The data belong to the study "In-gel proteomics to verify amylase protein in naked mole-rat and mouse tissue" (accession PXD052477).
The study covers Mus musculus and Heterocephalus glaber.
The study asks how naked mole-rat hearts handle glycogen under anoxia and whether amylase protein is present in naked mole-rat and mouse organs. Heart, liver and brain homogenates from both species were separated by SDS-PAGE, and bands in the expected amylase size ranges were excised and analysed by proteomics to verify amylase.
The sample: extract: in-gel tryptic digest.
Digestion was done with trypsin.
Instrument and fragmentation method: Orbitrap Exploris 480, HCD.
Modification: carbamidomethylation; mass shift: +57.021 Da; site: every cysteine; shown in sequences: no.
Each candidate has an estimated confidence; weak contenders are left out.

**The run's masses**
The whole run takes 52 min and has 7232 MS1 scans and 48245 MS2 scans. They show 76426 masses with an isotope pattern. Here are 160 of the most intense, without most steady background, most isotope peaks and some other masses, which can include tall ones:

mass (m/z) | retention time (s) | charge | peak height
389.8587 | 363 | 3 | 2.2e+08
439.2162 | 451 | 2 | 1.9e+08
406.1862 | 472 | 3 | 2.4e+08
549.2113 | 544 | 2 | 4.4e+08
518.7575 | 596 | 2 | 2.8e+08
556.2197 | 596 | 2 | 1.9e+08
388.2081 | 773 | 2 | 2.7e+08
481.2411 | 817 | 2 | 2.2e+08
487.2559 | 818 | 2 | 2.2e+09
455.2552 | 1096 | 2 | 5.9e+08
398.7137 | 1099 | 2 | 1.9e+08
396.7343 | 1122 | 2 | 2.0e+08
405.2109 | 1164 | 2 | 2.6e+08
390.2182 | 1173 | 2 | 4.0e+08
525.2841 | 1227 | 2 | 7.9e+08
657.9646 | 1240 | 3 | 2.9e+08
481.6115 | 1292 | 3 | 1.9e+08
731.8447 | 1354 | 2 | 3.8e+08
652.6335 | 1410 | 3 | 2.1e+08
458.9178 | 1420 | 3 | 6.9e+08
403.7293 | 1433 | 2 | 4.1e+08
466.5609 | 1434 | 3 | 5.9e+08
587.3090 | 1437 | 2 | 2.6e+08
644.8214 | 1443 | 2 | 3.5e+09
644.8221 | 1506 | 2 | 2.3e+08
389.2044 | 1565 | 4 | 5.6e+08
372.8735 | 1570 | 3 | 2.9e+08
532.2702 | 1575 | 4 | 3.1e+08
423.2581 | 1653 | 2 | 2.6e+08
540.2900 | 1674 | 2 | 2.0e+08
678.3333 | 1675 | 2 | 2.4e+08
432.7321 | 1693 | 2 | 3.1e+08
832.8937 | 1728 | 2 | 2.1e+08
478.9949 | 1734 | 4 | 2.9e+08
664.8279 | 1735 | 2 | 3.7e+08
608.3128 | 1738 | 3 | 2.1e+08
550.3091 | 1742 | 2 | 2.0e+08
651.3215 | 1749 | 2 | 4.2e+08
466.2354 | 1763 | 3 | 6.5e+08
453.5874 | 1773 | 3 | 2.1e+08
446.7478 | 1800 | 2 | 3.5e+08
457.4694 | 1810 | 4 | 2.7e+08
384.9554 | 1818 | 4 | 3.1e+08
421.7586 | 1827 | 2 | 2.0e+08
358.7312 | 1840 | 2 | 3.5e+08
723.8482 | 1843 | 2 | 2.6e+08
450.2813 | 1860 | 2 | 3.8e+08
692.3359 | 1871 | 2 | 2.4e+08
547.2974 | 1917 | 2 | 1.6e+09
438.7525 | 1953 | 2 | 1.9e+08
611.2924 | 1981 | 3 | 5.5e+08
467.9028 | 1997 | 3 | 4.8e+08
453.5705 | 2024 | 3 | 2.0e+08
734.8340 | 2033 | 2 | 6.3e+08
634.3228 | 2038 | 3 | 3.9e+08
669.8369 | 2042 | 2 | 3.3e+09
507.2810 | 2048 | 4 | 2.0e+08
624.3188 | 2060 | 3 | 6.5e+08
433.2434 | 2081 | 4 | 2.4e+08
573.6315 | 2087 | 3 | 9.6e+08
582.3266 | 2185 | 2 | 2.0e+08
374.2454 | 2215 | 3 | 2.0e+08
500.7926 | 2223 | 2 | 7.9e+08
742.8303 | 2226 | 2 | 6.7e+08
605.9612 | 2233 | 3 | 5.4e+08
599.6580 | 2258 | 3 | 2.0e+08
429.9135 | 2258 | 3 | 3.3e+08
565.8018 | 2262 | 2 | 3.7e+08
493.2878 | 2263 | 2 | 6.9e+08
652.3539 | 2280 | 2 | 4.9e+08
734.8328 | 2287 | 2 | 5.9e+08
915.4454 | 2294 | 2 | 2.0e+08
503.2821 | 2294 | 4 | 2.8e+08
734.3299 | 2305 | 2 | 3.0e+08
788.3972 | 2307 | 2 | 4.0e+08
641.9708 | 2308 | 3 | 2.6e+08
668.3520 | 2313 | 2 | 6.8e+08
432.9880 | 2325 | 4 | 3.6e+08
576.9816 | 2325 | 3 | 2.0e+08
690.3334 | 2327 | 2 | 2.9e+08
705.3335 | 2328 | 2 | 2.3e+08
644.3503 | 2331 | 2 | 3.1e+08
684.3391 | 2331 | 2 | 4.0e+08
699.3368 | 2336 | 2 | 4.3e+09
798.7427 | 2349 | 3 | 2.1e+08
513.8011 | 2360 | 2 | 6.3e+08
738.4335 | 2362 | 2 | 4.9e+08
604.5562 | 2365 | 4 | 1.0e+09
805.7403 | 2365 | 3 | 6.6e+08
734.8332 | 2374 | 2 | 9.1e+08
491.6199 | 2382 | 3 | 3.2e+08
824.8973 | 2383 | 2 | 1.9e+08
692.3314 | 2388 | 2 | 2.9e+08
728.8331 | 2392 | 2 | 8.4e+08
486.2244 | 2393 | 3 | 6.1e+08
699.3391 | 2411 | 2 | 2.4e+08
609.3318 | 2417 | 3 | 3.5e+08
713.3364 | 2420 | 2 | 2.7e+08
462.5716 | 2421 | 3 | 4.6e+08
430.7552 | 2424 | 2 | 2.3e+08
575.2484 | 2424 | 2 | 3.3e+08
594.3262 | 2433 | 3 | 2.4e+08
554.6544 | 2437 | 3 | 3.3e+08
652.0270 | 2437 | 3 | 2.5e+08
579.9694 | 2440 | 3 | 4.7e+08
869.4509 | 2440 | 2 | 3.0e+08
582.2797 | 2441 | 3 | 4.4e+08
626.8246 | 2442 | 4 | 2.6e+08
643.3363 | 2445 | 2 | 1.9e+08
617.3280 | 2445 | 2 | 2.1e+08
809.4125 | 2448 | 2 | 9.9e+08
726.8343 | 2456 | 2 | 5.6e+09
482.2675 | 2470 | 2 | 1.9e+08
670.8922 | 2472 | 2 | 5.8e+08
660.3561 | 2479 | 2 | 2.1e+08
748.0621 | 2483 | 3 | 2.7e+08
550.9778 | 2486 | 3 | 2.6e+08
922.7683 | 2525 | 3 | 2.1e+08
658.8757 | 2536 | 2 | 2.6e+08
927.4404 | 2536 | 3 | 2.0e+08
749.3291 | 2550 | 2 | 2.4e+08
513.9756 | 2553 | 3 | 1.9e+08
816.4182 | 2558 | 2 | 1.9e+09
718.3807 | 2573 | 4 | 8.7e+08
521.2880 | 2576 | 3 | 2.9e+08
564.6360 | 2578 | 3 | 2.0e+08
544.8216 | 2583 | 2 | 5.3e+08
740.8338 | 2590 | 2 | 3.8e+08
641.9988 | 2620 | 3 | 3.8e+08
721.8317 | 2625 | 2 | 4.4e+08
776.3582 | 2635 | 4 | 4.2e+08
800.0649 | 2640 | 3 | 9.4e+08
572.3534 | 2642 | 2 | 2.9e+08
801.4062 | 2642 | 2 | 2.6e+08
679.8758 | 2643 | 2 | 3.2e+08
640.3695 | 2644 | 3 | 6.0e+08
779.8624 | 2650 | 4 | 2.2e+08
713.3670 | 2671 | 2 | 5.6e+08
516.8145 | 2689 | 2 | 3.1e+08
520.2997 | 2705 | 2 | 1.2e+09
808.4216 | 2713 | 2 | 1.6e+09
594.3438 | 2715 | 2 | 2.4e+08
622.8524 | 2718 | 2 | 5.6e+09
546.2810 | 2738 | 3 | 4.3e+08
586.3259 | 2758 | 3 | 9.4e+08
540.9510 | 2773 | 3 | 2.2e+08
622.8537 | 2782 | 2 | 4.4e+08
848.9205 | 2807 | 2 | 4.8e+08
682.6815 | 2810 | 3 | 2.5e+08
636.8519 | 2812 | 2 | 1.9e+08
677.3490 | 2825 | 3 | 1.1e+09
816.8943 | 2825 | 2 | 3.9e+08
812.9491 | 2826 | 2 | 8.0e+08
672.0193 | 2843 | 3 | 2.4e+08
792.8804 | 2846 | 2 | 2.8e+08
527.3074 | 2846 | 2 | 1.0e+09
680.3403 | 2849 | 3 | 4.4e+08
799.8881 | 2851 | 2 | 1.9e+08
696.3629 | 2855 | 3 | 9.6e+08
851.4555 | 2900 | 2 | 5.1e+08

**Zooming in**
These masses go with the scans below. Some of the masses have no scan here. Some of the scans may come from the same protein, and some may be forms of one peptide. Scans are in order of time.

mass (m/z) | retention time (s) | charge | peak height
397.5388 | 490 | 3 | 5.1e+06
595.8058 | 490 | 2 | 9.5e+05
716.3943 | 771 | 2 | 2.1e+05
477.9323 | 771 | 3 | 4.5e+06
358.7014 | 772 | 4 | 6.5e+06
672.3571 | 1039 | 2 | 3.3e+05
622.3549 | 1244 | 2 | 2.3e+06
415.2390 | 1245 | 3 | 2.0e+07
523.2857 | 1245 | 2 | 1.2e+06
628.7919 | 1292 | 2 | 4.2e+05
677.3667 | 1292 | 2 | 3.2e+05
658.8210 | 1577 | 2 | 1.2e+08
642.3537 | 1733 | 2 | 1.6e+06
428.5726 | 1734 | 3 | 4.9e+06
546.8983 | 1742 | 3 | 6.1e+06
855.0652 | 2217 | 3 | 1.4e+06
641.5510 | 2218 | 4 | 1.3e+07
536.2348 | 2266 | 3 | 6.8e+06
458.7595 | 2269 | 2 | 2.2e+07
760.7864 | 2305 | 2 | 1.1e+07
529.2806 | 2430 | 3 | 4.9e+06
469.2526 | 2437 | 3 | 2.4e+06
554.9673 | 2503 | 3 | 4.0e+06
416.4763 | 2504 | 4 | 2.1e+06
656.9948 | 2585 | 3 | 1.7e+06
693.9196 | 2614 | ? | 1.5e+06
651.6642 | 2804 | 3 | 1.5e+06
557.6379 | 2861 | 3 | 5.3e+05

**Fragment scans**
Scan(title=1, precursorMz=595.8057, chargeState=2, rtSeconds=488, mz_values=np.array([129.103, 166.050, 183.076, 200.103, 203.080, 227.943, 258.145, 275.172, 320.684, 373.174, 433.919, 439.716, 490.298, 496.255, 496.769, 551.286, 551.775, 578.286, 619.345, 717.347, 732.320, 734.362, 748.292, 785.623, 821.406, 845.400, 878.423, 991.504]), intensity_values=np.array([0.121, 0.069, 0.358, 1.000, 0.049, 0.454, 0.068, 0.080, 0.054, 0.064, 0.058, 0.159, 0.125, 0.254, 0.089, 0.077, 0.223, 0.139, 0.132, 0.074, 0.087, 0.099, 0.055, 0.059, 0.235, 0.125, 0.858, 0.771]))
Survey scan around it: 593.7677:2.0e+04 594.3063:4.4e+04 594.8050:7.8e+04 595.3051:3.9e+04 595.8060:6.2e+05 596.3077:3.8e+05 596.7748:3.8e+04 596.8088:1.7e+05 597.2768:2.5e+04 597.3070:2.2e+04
What each peak is: 275.172: y2 | 490.298: y4 | 619.345: y5 | 734.362: y6 | 821.406: y7 | 878.423: y8 | 439.716: y8²⁺ | 991.504: y9 | 496.255: y9²⁺ | 200.103: b2 | 129.103: y1-H2O | 258.145: y2-NH3 | 717.347: y6-NH3 | 551.286: y10-H2O²⁺ | 551.775: y10-NH3²⁺ | 183.076: b2-NH3 | 373.174: LGSD internal
Sequences that fit:
1. AQLGSDESKQK	99%
From: Histidine--tRNA ligase, cytoplasmic (GW7_12535, G5AR53, Heterocephalus glaber)

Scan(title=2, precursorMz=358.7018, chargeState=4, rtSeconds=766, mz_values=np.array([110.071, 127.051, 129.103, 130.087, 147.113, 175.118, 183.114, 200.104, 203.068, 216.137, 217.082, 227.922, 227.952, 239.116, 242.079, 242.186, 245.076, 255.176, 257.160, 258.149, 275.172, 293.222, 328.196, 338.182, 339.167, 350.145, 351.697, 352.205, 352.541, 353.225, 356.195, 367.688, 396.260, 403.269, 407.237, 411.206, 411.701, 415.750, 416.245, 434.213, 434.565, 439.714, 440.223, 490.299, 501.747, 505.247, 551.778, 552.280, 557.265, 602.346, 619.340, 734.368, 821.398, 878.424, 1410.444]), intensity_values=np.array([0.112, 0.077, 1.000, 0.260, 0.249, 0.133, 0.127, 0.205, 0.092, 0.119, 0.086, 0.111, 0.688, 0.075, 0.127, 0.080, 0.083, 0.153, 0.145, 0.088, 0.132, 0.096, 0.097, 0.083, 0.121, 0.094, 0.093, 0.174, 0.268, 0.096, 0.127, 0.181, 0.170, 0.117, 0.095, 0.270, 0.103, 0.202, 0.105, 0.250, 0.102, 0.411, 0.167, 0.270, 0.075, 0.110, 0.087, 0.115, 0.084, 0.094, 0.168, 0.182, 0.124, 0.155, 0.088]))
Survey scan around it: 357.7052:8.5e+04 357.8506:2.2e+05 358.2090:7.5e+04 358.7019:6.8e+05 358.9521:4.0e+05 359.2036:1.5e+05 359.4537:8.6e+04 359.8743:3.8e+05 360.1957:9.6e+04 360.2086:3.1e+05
Against scan 1, the neutral mass is about 241.18 Da heavier. The peaks in common include that scan's y2, y4, y5, y6, y7, y8 and y8²⁺.
What each peak is: 147.113: y1 | 275.172: y2 | 403.269: y3 | 490.299: y4 | 619.340: y5 | 734.368: y6 | 367.688: y6²⁺ | 821.398: y7 | 411.206: y7²⁺ | 878.424: y8 | 439.714: y8²⁺ | 242.186: b2 | 129.103: y1-H2O | 130.087: y1-NH3 | 257.160: y2-H2O | 258.149: y2-NH3 | 551.778: y10-NH3²⁺ | 328.196: KAQ internal | 552.280: y10-NH3²⁺+i
Sequences that fit:
1. LKAQLGSDESKQK	99%
From: Histidine--tRNA ligase, cytoplasmic (GW7_12535, G5AR53, Heterocephalus glaber)

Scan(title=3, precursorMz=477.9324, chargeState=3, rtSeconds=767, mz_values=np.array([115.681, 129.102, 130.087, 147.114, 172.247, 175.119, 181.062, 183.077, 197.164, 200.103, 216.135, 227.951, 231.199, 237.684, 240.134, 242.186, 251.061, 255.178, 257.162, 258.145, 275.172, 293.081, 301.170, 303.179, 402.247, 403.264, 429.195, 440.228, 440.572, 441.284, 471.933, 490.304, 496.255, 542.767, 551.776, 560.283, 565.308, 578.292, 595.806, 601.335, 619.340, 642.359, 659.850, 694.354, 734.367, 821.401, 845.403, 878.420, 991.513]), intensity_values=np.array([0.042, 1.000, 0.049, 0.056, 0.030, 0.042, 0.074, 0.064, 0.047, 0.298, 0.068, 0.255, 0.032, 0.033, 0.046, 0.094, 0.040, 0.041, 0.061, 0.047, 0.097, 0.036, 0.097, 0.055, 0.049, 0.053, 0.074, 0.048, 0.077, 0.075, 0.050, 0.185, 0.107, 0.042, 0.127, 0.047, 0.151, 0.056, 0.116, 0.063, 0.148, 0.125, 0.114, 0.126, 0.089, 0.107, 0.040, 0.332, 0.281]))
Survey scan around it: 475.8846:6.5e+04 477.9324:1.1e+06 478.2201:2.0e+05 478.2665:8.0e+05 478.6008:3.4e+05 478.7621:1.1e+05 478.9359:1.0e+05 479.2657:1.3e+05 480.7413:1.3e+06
Same neutral mass as scan 2, at another charge and at about the same time. Shared peaks include that scan's y1, y2, y3, y4, y5, y6, y7 and y8.
What each peak is: 147.114: y1 | 275.172: y2 | 403.264: y3 | 490.304: y4 | 619.340: y5 | 734.367: y6 | 821.401: y7 | 878.420: y8 | 991.513: y9 | 496.255: y9²⁺ | 560.283: y10²⁺ | 595.806: y11²⁺ | 659.850: y12²⁺ | 242.186: b2 | 441.284: b4 | 129.102: y1-H2O | 130.087: y1-NH3 | 257.162: y2-H2O | 258.145: y2-NH3 | 601.335: y5-H2O | 301.170: y5-H2O²⁺ | 551.776: y10-NH3²⁺ | 471.933: prec-H2O³⁺ | 200.103: AQ internal | 216.135: SK internal
Sequences that fit:
1. LKAQLGSDESKQK	99%
From: Histidine--tRNA ligase, cytoplasmic (GW7_12535, G5AR53, Heterocephalus glaber)

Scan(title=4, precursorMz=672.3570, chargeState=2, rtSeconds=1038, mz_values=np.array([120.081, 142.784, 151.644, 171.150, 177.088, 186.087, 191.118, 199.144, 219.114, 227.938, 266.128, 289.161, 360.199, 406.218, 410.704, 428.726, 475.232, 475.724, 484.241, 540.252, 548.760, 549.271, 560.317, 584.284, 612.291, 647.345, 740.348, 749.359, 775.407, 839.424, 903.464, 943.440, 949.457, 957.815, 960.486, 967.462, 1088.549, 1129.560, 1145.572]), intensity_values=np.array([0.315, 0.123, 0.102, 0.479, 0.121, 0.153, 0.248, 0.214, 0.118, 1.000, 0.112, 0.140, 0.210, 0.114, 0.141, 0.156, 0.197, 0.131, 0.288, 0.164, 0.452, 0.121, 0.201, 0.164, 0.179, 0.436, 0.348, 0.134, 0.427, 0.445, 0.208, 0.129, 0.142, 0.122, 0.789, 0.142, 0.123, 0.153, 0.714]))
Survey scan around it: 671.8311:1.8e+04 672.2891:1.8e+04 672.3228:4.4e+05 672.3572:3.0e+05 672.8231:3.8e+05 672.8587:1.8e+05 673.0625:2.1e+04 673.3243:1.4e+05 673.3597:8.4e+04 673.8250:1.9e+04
What each peak is: 289.161: y2 | 360.199: y3 | 560.317: y5 | 647.345: y6 | 775.407: y7 | 903.464: y8 | 960.486: y9 | 1088.549: y10 | 1145.572: y11 | 199.144: b2 | 171.150: a2
Sequences that fit:
1. VVGQGQQSSLANR	99%
From: Cytochrome P450 2J2-like isoform X1 (LOC101719725, A0AAX6Q8T3, Heterocephalus glaber)

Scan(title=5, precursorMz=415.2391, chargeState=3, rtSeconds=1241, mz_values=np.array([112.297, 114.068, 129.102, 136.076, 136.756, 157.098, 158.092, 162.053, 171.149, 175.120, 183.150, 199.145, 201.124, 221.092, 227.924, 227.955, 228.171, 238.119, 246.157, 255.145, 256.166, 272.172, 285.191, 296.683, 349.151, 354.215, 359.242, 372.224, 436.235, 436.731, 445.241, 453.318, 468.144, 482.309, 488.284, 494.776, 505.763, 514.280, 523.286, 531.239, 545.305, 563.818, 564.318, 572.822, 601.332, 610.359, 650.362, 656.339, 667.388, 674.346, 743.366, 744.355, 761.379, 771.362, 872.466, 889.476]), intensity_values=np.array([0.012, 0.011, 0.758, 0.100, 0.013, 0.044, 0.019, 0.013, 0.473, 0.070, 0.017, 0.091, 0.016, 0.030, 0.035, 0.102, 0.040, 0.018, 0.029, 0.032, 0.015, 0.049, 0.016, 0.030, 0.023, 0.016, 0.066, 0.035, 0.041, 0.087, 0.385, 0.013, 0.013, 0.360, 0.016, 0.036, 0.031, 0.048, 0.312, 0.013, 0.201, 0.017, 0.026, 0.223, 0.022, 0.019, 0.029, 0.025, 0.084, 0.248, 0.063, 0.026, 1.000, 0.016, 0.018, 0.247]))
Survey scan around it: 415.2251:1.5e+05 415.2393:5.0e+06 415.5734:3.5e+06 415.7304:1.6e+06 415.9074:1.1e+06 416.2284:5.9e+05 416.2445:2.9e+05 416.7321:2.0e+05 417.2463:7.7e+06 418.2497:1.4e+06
What each peak is: 175.120: y1 | 246.157: y2 | 359.242: y3 | 488.284: y4 | 545.305: y5 | 674.346: y6 | 761.379: y7 | 889.476: y8 | 445.241: y8²⁺ | 494.776: y9²⁺ | 523.286: y10²⁺ | 572.822: y11²⁺ | 199.145: b2 | 256.166: b3 | 158.092: y1-NH3 | 656.339: y6-H2O | 743.366: y7-H2O | 744.355: y7-NH3 | 436.235: y8-H2O²⁺ | 436.731: y8-NH3²⁺ | 514.280: y10-H2O²⁺ | 563.818: y11-H2O²⁺ | 171.149: a2 | 228.171: a3 | 129.102: VG-CO internal | 157.098: VG internal | 285.191: GVK internal | 372.224: GVKS internal
Sequences that fit:
1. VVGVKSEGEIAR	99%
From: Rab GDP dissociation inhibitor beta (Gdi2, Q61598, Mus musculus)

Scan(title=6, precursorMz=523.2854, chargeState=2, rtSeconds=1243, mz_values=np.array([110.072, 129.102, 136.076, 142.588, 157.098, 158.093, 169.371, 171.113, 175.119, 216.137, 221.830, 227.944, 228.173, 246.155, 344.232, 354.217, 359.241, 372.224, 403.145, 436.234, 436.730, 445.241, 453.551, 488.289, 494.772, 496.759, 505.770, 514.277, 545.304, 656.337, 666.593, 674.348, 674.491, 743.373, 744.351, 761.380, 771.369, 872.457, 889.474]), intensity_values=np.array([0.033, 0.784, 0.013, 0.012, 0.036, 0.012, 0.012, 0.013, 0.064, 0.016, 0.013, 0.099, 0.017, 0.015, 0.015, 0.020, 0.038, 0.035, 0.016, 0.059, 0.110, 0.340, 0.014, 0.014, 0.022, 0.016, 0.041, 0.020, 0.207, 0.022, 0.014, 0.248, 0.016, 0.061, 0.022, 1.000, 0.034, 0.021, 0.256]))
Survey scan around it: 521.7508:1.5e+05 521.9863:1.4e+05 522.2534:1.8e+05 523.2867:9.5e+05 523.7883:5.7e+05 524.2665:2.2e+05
Compared with scan 5, the neutral mass is about 198.14 Da lighter. The two peak together, so the shorter may have broken off the longer in the ion source. Recurring here: that scan's y2, y3, y5, y6, y7, y8, y8²⁺ and y9²⁺.
What each peak is: 175.119: y1 | 246.155: y2 | 359.241: y3 | 545.304: y5 | 674.348: y6 | 761.380: y7 | 889.474: y8 | 445.241: y8²⁺ | 494.772: y9²⁺ | 157.098: b2 | 372.224: b4 | 436.234: b9²⁺ | 158.093: y1-NH3 | 656.337: y6-H2O | 743.373: y7-H2O | 744.351: y7-NH3 | 436.730: y8-NH3²⁺ | 354.217: b4-H2O | 129.102: a2 | 344.232: a4 | 514.277: prec-H2O²⁺ | 228.173: VK internal | 403.145: SEGE internal
Sequences that fit:
1. GVKSEGEIAR	99%
From: Rab GDP dissociation inhibitor beta (Gdi2, Q61598, Mus musculus)

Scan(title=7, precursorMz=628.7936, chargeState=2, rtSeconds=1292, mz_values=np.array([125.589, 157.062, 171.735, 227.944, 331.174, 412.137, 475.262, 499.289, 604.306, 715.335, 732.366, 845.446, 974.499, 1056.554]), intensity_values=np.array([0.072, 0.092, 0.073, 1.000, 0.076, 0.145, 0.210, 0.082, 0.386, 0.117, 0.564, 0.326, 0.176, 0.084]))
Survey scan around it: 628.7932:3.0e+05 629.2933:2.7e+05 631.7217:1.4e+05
What each peak is: no ion series assigned
Sequences that fit: unidentified

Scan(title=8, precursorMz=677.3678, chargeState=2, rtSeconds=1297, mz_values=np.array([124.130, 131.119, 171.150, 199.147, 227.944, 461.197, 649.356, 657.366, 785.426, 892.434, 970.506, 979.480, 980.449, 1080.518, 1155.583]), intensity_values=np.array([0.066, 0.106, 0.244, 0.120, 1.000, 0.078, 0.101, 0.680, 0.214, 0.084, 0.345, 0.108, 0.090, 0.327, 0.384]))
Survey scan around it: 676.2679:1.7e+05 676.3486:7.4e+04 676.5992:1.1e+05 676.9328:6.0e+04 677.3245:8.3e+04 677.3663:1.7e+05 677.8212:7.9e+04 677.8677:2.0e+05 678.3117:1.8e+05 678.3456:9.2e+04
What each peak is: 657.366: y6 | 785.426: y7 | 970.506: y9 | 1155.583: y11 | 199.147: b2 | 171.150: a2
Sequences that fit:
1. VVGQGQQPSLANR	90%
From: a variant or close relative of Cytochrome P450 2J2-like isoform X1 (LOC101719725, A0AAX6Q8T3, Heterocephalus glaber)

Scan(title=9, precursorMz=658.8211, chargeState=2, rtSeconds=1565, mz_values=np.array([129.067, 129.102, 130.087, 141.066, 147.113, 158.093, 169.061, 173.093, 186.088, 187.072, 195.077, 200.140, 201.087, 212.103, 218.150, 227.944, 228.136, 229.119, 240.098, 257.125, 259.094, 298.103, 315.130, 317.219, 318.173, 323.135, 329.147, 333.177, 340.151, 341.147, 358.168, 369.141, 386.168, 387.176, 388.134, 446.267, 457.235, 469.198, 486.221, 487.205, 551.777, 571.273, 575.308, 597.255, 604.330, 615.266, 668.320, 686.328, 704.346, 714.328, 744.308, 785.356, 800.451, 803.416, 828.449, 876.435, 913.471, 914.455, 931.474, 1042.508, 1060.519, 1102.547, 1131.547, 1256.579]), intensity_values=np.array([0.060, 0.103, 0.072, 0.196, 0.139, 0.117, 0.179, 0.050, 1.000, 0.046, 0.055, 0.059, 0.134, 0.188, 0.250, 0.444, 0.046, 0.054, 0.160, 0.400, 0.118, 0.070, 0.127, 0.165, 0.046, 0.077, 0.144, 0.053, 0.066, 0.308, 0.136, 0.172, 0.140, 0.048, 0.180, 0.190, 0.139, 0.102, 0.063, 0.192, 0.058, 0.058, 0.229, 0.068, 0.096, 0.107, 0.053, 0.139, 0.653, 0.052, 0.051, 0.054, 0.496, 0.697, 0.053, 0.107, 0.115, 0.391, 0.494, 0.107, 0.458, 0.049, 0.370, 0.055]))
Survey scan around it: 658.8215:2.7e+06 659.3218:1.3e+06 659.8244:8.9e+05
What each peak is: 147.113: y1 | 218.150: y2 | 317.219: y3 | 446.267: y4 | 575.308: y5 | 704.346: y6 | 803.416: y7 | 931.474: y8 | 1060.519: y9 | 1131.547: y10 | 186.088: b2 | 257.125: b3 | 386.168: b4 | 129.102: y1-H2O | 130.087: y1-NH3 | 200.140: y2-H2O | 913.471: y8-H2O | 914.455: y8-NH3 | 457.235: y8-H2O²⁺ | 1042.508: y9-H2O | 169.061: b2-NH3 | 240.098: b3-NH3 | 369.141: b4-NH3 | 158.093: a2 | 173.093: AE-CO internal | 201.087: AE internal | 228.136: QV internal | 229.119: VE internal | 259.094: EE internal | 315.130: NAE internal | 329.147: AEQ internal | 388.134: EEE internal | 486.221: EQVE internal | 487.205: VEEE internal
Sequences that fit:
1. ANAEQVEEEVAK	99%
From: Histidine--tRNA ligase, cytoplasmic (GW7_12535, G5AR53, Heterocephalus glaber)

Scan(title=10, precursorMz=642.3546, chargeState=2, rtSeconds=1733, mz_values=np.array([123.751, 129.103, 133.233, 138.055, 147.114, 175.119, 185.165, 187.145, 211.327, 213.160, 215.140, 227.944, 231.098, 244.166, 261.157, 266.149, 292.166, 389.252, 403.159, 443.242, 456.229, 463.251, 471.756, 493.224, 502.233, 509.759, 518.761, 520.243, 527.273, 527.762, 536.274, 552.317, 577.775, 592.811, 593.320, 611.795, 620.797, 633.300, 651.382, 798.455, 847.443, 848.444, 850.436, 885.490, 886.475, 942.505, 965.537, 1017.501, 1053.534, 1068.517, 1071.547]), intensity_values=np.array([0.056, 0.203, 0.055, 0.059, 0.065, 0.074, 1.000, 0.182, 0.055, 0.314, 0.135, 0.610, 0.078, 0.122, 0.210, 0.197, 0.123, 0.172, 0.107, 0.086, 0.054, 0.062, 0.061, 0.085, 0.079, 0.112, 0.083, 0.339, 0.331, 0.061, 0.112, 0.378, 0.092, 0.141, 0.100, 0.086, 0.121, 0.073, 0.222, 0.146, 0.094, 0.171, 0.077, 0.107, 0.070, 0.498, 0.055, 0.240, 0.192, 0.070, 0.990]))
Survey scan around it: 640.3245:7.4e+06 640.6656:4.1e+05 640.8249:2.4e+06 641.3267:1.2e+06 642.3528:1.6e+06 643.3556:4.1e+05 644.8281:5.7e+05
What each peak is: 147.114: y1 | 261.157: y3 | 389.252: y4 | 552.317: y5 | 651.382: y6 | 798.455: y7 | 885.490: y8 | 443.242: y8²⁺ | 942.505: y9 | 471.756: y9²⁺ | 1071.547: y10 | 536.274: y10²⁺ | 592.811: y11²⁺ | 213.160: b2 | 129.103: y1-H2O | 463.251: y9-NH3²⁺ | 1053.534: y10-H2O | 527.273: y10-H2O²⁺ | 527.762: y10-NH3²⁺ | 185.165: a2 | 292.166: YK internal
Sequences that fit:
1. VIEGSFVYKGGK	99%
From: Rab GDP dissociation inhibitor beta (Gdi2, Q61598, Mus musculus)

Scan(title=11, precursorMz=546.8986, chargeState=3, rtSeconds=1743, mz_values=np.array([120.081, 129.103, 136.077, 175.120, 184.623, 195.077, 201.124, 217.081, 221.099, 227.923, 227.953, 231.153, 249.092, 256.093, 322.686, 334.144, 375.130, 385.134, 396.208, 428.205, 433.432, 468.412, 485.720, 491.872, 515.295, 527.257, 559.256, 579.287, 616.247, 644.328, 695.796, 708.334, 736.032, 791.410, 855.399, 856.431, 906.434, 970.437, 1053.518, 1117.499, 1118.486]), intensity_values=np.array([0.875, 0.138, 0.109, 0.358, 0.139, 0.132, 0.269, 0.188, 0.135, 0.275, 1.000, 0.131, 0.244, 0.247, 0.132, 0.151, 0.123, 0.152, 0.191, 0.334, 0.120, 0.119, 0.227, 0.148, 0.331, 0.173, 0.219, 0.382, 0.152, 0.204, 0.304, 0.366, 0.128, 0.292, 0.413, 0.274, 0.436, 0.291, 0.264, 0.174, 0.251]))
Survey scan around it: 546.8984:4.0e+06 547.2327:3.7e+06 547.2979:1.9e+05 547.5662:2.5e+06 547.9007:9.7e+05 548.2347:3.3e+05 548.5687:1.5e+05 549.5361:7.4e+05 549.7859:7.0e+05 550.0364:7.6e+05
What each peak is: 175.120: y1 | 579.287: y4 | 708.334: y5 | 855.399: y6 | 428.205: y6²⁺ | 970.437: y7 | 485.720: y7²⁺ | 1117.499: y8 | 559.256: y8²⁺ | 695.796: y11²⁺ | 249.092: b2 | 515.295: y4-CH4SO | 791.410: y6-CH4SO | 396.208: y6-CH4SO²⁺ | 906.434: y7-CH4SO | 527.257: y8-CH4SO²⁺ | 375.130: b4-H2O | 221.099: a2 | 217.081: SE internal | 120.081: imm(F)
Sequences that fit:
1. M[Oxidation]TGSEFDFEEM[Oxidation]KR	99%
From: Rab GDP dissociation inhibitor beta (Gdi2, Q61598, Mus musculus)

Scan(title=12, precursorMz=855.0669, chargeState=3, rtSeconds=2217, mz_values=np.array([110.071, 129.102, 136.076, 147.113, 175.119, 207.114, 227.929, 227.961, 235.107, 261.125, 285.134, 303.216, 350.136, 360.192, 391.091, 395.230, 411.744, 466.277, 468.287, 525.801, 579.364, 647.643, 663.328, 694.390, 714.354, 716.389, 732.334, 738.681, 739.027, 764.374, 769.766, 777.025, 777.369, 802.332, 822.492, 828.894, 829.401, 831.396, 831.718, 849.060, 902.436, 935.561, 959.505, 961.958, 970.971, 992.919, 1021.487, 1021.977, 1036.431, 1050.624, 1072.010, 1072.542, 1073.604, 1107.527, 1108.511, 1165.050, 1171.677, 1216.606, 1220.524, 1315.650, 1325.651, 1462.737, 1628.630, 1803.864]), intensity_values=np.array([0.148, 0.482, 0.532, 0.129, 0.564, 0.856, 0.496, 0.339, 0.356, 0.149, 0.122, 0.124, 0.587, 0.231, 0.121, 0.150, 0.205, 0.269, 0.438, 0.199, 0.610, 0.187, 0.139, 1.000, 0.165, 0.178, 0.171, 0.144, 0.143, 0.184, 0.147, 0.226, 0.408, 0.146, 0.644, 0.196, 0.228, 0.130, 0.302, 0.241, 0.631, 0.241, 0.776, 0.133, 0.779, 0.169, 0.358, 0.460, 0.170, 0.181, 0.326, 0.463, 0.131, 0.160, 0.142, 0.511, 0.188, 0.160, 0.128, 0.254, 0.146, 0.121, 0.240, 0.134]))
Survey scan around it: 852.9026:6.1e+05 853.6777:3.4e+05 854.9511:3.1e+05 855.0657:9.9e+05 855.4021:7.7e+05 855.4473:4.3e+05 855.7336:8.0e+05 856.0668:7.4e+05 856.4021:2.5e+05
What each peak is: 175.119: y1 | 303.216: y2 | 466.277: y3 | 579.364: y4 | 694.390: y5 | 822.492: y6 | 411.744: y6²⁺ | 935.561: y7 | 468.287: y7²⁺ | 525.801: y8²⁺ | 1325.651: y10 | 663.328: y10²⁺ | 764.374: y12²⁺ | 828.894: y13²⁺ | 1803.864: y14 | 902.436: y14²⁺ | 970.971: y15²⁺ | 1021.487: y16²⁺ | 1072.010: y17²⁺ | 1107.527: y18²⁺ | 1165.050: y19²⁺ | 235.107: b2 | 350.136: b3 | 1036.431: b9 | 1628.630: b14 | 992.919: b17²⁺ | 961.958: y15-H2O²⁺ | 1220.524: b11-H2O | 207.114: a2 | 849.060: prec-H2O³⁺ | 285.134: HF internal | 391.091: CDD internal | 110.071: imm(H) | 136.076: imm(Y) | 829.401: y13²⁺+i
Sequences that fit:
1. AYDATTHFETTCDDIKDIYKR	99%
From: Rab GDP dissociation inhibitor beta (Gdi2, Q61598, Mus musculus)

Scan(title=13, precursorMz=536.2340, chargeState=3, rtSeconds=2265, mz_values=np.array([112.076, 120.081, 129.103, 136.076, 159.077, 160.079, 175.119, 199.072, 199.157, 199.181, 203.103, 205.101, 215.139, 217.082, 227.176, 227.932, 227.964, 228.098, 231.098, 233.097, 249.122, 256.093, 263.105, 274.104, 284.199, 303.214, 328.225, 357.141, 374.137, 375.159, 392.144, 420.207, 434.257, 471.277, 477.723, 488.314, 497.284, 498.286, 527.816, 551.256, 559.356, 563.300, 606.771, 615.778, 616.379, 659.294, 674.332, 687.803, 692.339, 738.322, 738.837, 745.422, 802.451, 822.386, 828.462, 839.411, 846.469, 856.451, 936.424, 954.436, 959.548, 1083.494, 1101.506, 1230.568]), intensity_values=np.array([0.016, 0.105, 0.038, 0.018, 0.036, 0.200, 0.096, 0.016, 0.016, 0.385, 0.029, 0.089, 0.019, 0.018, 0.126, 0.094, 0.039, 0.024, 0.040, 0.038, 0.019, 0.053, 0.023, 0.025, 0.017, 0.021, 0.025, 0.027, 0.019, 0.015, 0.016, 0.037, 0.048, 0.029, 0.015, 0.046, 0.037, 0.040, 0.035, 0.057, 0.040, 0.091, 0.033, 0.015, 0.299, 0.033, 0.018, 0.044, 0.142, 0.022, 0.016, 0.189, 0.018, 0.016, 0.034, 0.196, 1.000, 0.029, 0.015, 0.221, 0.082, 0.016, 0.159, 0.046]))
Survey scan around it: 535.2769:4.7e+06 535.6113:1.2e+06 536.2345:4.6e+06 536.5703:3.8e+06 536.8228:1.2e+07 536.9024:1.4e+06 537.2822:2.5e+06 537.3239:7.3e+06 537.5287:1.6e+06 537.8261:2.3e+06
What each peak is: 175.119: y1 | 303.214: y2 | 434.257: y3 | 563.300: y4 | 692.339: y5 | 839.411: y6 | 420.207: y6²⁺ | 954.436: y7 | 477.723: y7²⁺ | 1101.506: y8 | 551.256: y8²⁺ | 615.778: y9²⁺ | 659.294: y10²⁺ | 687.803: y11²⁺ | 738.322: y12²⁺ | 233.097: b2 | 674.332: y5-H2O | 822.386: y6-NH3 | 936.424: y7-H2O | 1083.494: y8-H2O | 606.771: y9-H2O²⁺ | 205.101: a2 | 256.093: GSE-H2O internal | 274.104: GSE internal | 374.137: EFD-H2O internal | 392.144: EFD internal | 120.081: imm(F)
Sequences that fit:
1. MTGSEFDFEEMKR	99%
From: Rab GDP dissociation inhibitor beta (Gdi2, Q61598, Mus musculus)
Probably mixed in: IITEGASILR (2+, m/z 536.82): 227.176: b2 | 328.225: b3 | 559.356: y5 | 616.379: y6 | 745.422: y7 | 846.469: y8 | 959.548: y9

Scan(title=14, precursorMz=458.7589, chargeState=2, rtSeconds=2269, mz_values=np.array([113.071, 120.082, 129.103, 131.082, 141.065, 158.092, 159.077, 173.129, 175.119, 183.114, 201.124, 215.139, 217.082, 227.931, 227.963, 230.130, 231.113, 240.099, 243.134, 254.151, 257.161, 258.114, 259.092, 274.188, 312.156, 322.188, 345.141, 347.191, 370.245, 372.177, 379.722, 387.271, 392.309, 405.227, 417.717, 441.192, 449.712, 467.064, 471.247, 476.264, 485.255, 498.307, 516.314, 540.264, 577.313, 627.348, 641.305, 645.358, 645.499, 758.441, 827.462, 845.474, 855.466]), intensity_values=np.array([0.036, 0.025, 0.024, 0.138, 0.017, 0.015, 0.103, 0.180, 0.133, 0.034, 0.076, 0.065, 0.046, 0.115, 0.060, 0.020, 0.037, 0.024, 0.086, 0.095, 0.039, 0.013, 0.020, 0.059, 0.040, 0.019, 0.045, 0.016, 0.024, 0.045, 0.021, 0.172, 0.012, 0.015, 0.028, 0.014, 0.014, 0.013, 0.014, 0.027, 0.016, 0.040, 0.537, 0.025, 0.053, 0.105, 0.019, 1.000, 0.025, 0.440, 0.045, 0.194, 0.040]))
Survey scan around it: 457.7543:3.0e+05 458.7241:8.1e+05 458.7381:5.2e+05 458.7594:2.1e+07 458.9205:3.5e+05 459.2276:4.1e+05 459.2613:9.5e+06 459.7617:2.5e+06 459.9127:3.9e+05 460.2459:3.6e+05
What each peak is: 175.119: y1 | 274.188: y2 | 387.271: y3 | 516.314: y4 | 645.358: y5 | 758.441: y6 | 379.722: y6²⁺ | 845.474: y7 | 159.077: b2 | 158.092: y1-NH3 | 257.161: y2-NH3 | 370.245: y3-NH3 | 498.307: y4-H2O | 627.348: y5-H2O | 827.462: y7-H2O | 141.065: b2-H2O | 254.151: b3-H2O | 131.082: a2 | 173.129: SL-CO internal | 183.114: SL-H2O internal | 201.124: SL internal | 215.139: LE-CO internal | 243.134: LE internal | 259.092: EE internal | 372.177: LEE internal | 471.247: EELV internal
Sequences that fit:
1. ASLEELVR	99%
From: Histidine--tRNA ligase, cytoplasmic (GW7_12535, G5AR53, Heterocephalus glaber)

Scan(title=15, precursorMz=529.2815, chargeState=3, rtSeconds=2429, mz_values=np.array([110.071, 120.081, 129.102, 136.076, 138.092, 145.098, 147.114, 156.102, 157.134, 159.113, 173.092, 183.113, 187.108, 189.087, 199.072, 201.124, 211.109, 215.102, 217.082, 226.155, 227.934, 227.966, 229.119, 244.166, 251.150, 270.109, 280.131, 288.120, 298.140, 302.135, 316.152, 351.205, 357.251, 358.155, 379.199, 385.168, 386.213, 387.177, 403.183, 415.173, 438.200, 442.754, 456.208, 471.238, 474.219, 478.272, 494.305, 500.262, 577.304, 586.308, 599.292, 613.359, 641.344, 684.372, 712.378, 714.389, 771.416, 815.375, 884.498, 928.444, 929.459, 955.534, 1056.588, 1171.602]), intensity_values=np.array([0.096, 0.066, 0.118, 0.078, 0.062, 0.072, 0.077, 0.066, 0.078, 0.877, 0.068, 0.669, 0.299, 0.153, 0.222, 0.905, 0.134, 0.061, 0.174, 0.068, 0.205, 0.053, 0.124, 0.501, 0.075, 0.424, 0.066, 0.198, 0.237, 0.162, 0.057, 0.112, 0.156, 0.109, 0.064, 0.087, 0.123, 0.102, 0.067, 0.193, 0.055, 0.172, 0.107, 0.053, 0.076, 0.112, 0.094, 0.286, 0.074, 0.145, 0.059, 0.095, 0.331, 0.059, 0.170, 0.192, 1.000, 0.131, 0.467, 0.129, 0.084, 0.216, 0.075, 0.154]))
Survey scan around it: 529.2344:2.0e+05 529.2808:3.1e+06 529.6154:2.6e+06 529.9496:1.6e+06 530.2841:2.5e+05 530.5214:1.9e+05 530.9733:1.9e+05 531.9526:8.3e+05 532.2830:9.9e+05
What each peak is: 147.114: y1 | 244.166: y2 | 357.251: y3 | 494.305: y4 | 714.389: y6 | 771.416: y7 | 386.213: y7²⁺ | 884.498: y8 | 442.754: y8²⁺ | 955.534: y9 | 478.272: y9²⁺ | 1056.588: y10 | 1171.602: y11 | 586.308: y11²⁺ | 229.119: b2 | 316.152: b3 | 929.459: b10 | 129.102: y1-H2O | 226.155: y2-H2O | 577.304: y11-H2O²⁺ | 211.109: b2-H2O | 298.140: b3-H2O | 201.124: a2 | 145.098: TA-CO internal | 159.113: VS-CO internal | 173.092: TA internal | 187.108: VS internal | 189.087: DT-CO internal | 199.072: DT-H2O internal | 215.102: VD internal | 217.082: DT internal | 251.150: HL internal | 270.109: DTA-H2O internal | 288.120: DTA internal | 302.135: SVD internal | 403.183: SVDT internal | 415.173: GGYH internal | 471.238: GYHL internal | 110.071: imm(H) | 136.076: imm(Y)
Sequences that fit:
1. EVSVDTALGGYHLPK	99%
From: Cytochrome P450 2J2-like isoform X1 (LOC101719725, A0AAX6Q8T3, Heterocephalus glaber)

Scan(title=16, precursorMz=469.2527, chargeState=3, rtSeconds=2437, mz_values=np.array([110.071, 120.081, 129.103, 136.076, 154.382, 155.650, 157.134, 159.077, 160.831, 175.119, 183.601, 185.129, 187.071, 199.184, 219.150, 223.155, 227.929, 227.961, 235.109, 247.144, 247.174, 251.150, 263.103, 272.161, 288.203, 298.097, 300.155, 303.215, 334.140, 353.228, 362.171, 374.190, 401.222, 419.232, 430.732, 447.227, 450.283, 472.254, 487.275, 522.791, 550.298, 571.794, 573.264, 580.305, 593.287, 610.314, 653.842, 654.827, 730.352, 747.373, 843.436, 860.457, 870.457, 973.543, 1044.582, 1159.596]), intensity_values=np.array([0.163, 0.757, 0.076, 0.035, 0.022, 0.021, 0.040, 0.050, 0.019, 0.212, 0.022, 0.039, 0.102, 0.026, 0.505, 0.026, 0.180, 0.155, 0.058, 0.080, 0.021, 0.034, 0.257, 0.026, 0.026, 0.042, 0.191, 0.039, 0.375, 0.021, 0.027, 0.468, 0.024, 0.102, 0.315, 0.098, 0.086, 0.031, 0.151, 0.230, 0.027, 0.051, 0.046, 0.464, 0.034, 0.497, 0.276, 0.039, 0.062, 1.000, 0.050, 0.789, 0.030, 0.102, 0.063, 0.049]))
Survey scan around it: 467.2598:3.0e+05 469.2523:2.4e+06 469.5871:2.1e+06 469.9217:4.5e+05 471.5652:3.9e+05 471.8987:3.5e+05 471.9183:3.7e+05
What each peak is: 175.119: y1 | 303.215: y2 | 450.283: y3 | 610.314: y4 | 747.373: y5 | 374.190: y5²⁺ | 860.457: y6 | 430.732: y6²⁺ | 973.543: y7 | 487.275: y7²⁺ | 1044.582: y8 | 522.791: y8²⁺ | 1159.596: y9 | 580.305: y9²⁺ | 653.842: y10²⁺ | 247.144: b2 | 362.171: b3 | 593.287: y4-NH3 | 730.352: y5-NH3 | 843.436: y6-NH3 | 571.794: y9-NH3²⁺ | 219.150: a2 | 157.134: AI-CO internal | 159.077: DA-CO internal | 185.129: AI internal | 187.071: DA internal | 223.155: IH-CO internal | 235.109: FD-CO internal | 251.150: IH internal | 263.103: FD internal | 298.097: HC internal | 300.155: DAI internal | 334.140: FDA internal | 447.227: FDAI internal | 573.264: HCFK internal | 110.071: imm(H) | 120.081: imm(F)
Sequences that fit:
1. VFDAIIHCFKR	99%
From: Histidine--tRNA ligase, cytoplasmic (GW7_12535, G5AR53, Heterocephalus glaber)

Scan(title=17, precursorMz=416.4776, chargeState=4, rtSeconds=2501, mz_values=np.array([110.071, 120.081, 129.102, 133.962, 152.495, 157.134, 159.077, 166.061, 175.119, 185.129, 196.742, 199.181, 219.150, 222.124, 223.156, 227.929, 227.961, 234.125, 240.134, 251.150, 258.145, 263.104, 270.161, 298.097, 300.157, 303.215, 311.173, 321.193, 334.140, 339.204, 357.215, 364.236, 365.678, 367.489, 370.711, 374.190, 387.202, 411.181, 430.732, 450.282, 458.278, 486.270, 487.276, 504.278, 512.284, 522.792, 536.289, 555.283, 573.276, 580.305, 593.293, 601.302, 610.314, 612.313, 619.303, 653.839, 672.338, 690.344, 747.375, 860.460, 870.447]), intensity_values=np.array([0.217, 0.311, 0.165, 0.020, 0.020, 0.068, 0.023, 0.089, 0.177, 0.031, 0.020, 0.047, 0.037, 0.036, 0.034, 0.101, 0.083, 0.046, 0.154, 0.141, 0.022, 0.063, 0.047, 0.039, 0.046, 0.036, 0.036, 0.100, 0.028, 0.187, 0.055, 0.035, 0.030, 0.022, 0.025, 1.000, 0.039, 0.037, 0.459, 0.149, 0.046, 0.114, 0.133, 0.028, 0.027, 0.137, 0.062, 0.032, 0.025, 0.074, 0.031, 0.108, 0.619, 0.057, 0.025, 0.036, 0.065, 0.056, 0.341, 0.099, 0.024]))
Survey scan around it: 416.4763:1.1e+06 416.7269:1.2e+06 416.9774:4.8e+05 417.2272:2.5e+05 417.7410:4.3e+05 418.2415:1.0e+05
Compared with scan 16, the neutral mass is about 257.15 Da heavier. Shared peaks include scan 16's y5, y5²⁺, y6, y6²⁺, y7²⁺, y8²⁺, y9²⁺ and y10²⁺. Moved by the same mass: that scan's b2 to 504.278 (b4 here), b3 to 619.303 (b5 here).
What each peak is: 175.119: y1 | 303.215: y2 | 450.282: y3 | 610.314: y4 | 747.375: y5 | 374.190: y5²⁺ | 860.460: y6 | 430.732: y6²⁺ | 487.276: y7²⁺ | 522.792: y8²⁺ | 580.305: y9²⁺ | 387.202: y9³⁺ | 653.839: y10²⁺ | 258.145: b2 | 357.215: b3 | 504.278: b4 | 619.303: b5 | 690.344: b6 | 593.293: y4-NH3 | 365.678: y5-NH3²⁺ | 240.134: b2-H2O | 339.204: b3-H2O | 486.270: b4-H2O | 601.302: b5-H2O | 672.338: b6-H2O | 157.134: AI-CO internal | 185.129: AI internal | 223.156: IH-CO internal | 251.150: IH internal | 263.104: FD internal | 298.097: HC internal | 300.157: DAI internal | 334.140: FDA internal | 364.236: IIH internal | 411.181: IHC internal | 110.071: imm(H) | 120.081: imm(F)
Sequences that fit:
1. EKVFDAIIHCFKR	99%
From: Histidine--tRNA ligase, cytoplasmic (GW7_12535, G5AR53, Heterocephalus glaber)

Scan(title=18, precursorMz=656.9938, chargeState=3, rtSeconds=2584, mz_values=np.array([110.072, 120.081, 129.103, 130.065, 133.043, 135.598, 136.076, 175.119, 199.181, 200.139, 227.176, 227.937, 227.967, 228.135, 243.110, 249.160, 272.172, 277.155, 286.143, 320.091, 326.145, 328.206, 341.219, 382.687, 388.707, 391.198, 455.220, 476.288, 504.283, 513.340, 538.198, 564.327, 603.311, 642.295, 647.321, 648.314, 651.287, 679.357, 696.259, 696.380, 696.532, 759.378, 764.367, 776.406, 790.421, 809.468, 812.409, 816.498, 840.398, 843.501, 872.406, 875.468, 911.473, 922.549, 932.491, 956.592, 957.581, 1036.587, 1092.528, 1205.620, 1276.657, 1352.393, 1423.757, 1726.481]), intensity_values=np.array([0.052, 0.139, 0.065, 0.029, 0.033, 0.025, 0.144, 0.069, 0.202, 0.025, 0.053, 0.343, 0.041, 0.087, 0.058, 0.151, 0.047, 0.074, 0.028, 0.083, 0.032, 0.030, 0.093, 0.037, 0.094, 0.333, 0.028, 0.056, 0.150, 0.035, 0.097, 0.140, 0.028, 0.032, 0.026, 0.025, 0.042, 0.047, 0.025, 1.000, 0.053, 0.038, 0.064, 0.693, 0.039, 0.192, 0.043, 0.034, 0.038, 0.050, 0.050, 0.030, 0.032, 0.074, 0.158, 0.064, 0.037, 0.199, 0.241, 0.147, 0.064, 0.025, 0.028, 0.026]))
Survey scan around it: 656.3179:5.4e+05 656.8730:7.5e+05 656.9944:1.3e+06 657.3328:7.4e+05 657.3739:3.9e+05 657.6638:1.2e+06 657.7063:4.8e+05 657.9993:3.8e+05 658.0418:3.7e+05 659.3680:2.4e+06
What each peak is: 175.119: y1 | 564.327: y4 | 679.357: y5 | 776.406: y6 | 388.707: y6²⁺ | 875.468: y7 | 932.491: y8 | 1092.528: y9 | 1205.620: y10 | 603.311: y10²⁺ | 1276.657: y11 | 227.176: b2 | 764.367: b7 | 759.378: y6-NH3 | 199.181: a2 | 286.143: LDG internal | 320.091: DGM[Oxidation] internal | 120.081: imm(F) | 133.043: imm(C(cam))
Sequences that fit:
1. ILDGM[Oxidation]FAICGVPDNKFR	99%
From: Histidine--tRNA ligase, cytoplasmic (GW7_12535, G5AR53, Heterocephalus glaber)

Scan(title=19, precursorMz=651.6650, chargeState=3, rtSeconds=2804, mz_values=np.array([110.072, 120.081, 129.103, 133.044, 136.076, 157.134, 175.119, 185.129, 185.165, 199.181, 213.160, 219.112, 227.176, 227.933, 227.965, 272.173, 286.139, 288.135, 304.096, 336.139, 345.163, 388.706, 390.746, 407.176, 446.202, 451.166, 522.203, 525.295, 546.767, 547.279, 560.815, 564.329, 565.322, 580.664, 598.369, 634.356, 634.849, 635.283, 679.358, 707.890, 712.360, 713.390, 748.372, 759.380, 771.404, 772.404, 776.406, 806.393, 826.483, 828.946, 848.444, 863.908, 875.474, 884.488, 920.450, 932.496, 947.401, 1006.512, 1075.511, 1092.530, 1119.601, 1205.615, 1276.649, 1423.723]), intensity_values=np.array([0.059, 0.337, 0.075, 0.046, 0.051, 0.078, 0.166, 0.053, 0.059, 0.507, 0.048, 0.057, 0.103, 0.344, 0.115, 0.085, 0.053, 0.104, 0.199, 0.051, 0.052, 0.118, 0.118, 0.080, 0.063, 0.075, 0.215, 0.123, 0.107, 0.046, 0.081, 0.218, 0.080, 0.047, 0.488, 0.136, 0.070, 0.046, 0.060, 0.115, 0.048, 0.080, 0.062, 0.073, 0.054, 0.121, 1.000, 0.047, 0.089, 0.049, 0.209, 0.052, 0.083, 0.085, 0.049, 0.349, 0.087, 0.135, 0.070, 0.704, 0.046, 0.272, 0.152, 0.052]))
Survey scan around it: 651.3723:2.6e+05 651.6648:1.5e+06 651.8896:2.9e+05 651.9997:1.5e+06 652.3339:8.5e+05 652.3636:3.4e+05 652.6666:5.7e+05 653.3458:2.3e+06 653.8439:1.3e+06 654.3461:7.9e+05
Against scan 18, this peptide measures about 15.99 Da lighter. The peaks in common include scan 18's y5, y6, y6²⁺, y7, y8, y9, y10 and y11. Moved by the same mass: that scan's b7 to 748.372.
What each peak is: 175.119: y1 | 564.329: y4 | 679.358: y5 | 776.406: y6 | 388.706: y6²⁺ | 875.474: y7 | 932.496: y8 | 1092.530: y9 | 546.767: y9²⁺ | 1205.615: y10 | 1276.649: y11 | 1423.723: y12 | 712.360: y12²⁺ | 806.393: y14²⁺ | 863.908: y15²⁺ | 920.450: y16²⁺ | 227.176: b2 | 748.372: b7 | 759.380: y6-NH3 | 199.181: a2 | 157.134: AI-CO internal | 185.129: AI internal | 219.112: FA internal | 286.139: LDG internal | 304.096: DGM internal | 336.139: GMF internal | 345.163: AIC internal | 407.176: GMFA internal | 451.166: DGMF internal | 120.081: imm(F) | 133.044: imm(C(cam))
Sequences that fit:
1. ILDGMFAICGVPDNKFR	99%
From: Histidine--tRNA ligase, cytoplasmic (GW7_12535, G5AR53, Heterocephalus glaber)

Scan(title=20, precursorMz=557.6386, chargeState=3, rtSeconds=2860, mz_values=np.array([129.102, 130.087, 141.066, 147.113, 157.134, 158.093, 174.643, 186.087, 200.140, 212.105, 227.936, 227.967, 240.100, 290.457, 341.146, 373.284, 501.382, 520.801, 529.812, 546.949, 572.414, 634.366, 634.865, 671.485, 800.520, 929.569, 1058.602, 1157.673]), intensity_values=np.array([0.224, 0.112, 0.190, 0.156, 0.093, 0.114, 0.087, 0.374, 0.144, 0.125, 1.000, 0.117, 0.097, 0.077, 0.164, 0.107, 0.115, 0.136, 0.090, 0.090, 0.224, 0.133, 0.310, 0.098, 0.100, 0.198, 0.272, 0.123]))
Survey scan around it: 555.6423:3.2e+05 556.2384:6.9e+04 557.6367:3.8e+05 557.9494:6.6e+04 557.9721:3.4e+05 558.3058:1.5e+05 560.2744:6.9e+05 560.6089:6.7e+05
Against scan 9, the neutral mass is about 354.27 Da heavier. Shared peaks include that scan's b2 and y1. Shifted by that mass: that scan's y2 to 572.414 (y5 here), y3 to 671.485 (y6 here), y4 to 800.520 (y7 here), y5 to 929.569 (y8 here), y6 to 1058.602 (y9 here).
What each peak is: 147.113: y1 | 373.284: y3 | 501.382: y4 | 572.414: y5 | 671.485: y6 | 800.520: y7 | 929.569: y8 | 1058.602: y9 | 529.812: y9²⁺ | 1157.673: y10 | 186.087: b2 | 129.102: y1-H2O | 130.087: y1-NH3 | 520.801: y9-H2O²⁺ | 634.366: y11-H2O²⁺ | 634.865: y11-NH3²⁺ | 240.100: b3-NH3 | 158.093: a2 | 200.140: AK internal
Sequences that fit:
1. ANAEQVEEEVAKLLK	99%
From: Histidine--tRNA ligase, cytoplasmic (GW7_12535, G5AR53, Heterocephalus glaber)

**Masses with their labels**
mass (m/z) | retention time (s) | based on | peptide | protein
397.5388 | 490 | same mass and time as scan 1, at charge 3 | AQLGSDESKQK | Histidine--tRNA ligase, cytoplasmic (G5AR53)
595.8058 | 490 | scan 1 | AQLGSDESKQK | Histidine--tRNA ligase, cytoplasmic (G5AR53)
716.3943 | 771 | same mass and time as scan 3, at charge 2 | LKAQLGSDESKQK | Histidine--tRNA ligase, cytoplasmic (G5AR53)
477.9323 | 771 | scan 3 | LKAQLGSDESKQK | Histidine--tRNA ligase, cytoplasmic (G5AR53)
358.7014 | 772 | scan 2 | LKAQLGSDESKQK | Histidine--tRNA ligase, cytoplasmic (G5AR53)
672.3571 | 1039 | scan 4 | VVGQGQQSSLANR | Cytochrome P450 2J2-like isoform X1 (A0AAX6Q8T3)
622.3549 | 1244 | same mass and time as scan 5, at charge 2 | VVGVKSEGEIAR | Gdi2
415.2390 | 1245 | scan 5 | VVGVKSEGEIAR | Gdi2
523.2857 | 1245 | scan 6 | GVKSEGEIAR | Gdi2
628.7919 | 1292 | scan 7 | unassigned | -
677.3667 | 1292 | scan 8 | VVGQGQQPSLANR | a variant or close relative of Cytochrome P450 2J2-like isoform X1 (A0AAX6Q8T3)
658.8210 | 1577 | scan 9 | ANAEQVEEEVAK | Histidine--tRNA ligase, cytoplasmic (G5AR53)
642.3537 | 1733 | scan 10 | VIEGSFVYKGGK | Gdi2
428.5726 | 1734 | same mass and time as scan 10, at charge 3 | VIEGSFVYKGGK | Gdi2
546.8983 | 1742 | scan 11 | M[Oxidation]TGSEFDFEEM[Oxidation]KR | Gdi2
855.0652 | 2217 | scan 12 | AYDATTHFETTCDDIKDIYKR | Gdi2
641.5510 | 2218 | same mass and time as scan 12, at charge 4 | AYDATTHFETTCDDIKDIYKR | Gdi2
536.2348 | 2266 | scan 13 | MTGSEFDFEEMKR | Gdi2
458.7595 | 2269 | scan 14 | ASLEELVR | Histidine--tRNA ligase, cytoplasmic (G5AR53)
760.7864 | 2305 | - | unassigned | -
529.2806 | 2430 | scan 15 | EVSVDTALGGYHLPK | Cytochrome P450 2J2-like isoform X1 (A0AAX6Q8T3)
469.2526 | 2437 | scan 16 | VFDAIIHCFKR | Histidine--tRNA ligase, cytoplasmic (G5AR53)
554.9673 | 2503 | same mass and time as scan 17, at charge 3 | EKVFDAIIHCFKR | Histidine--tRNA ligase, cytoplasmic (G5AR53)
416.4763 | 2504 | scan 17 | EKVFDAIIHCFKR | Histidine--tRNA ligase, cytoplasmic (G5AR53)
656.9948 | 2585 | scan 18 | ILDGM[Oxidation]FAICGVPDNKFR | Histidine--tRNA ligase, cytoplasmic (G5AR53)
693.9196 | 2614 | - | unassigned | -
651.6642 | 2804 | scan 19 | ILDGMFAICGVPDNKFR | Histidine--tRNA ligase, cytoplasmic (G5AR53)
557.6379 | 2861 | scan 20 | ANAEQVEEEVAKLLK | Histidine--tRNA ligase, cytoplasmic (G5AR53)

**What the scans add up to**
- Scans 1, 2, 3, 9, 14, 16, 17, 18, 19 and 20: 8 peptides of Histidine--tRNA ligase, cytoplasmic (GW7_12535, G5AR53, Heterocephalus glaber). These scans cover residues 5-12, 26-53, 74-86 and 216-232 of its 561 residues.
- Scans 4, 8 and 15: 3 peptides of Cytochrome P450 2J2-like isoform X1 (LOC101719725, A0AAX6Q8T3, Heterocephalus glaber) or of its close relatives.
- Scans 5, 6, 10, 11, 12 and 13: 5 peptides of Rab GDP dissociation inhibitor beta (Gdi2, Q61598, Mus musculus). These scans cover residues 104-115, 265-276 and 403-436 of its 445 residues.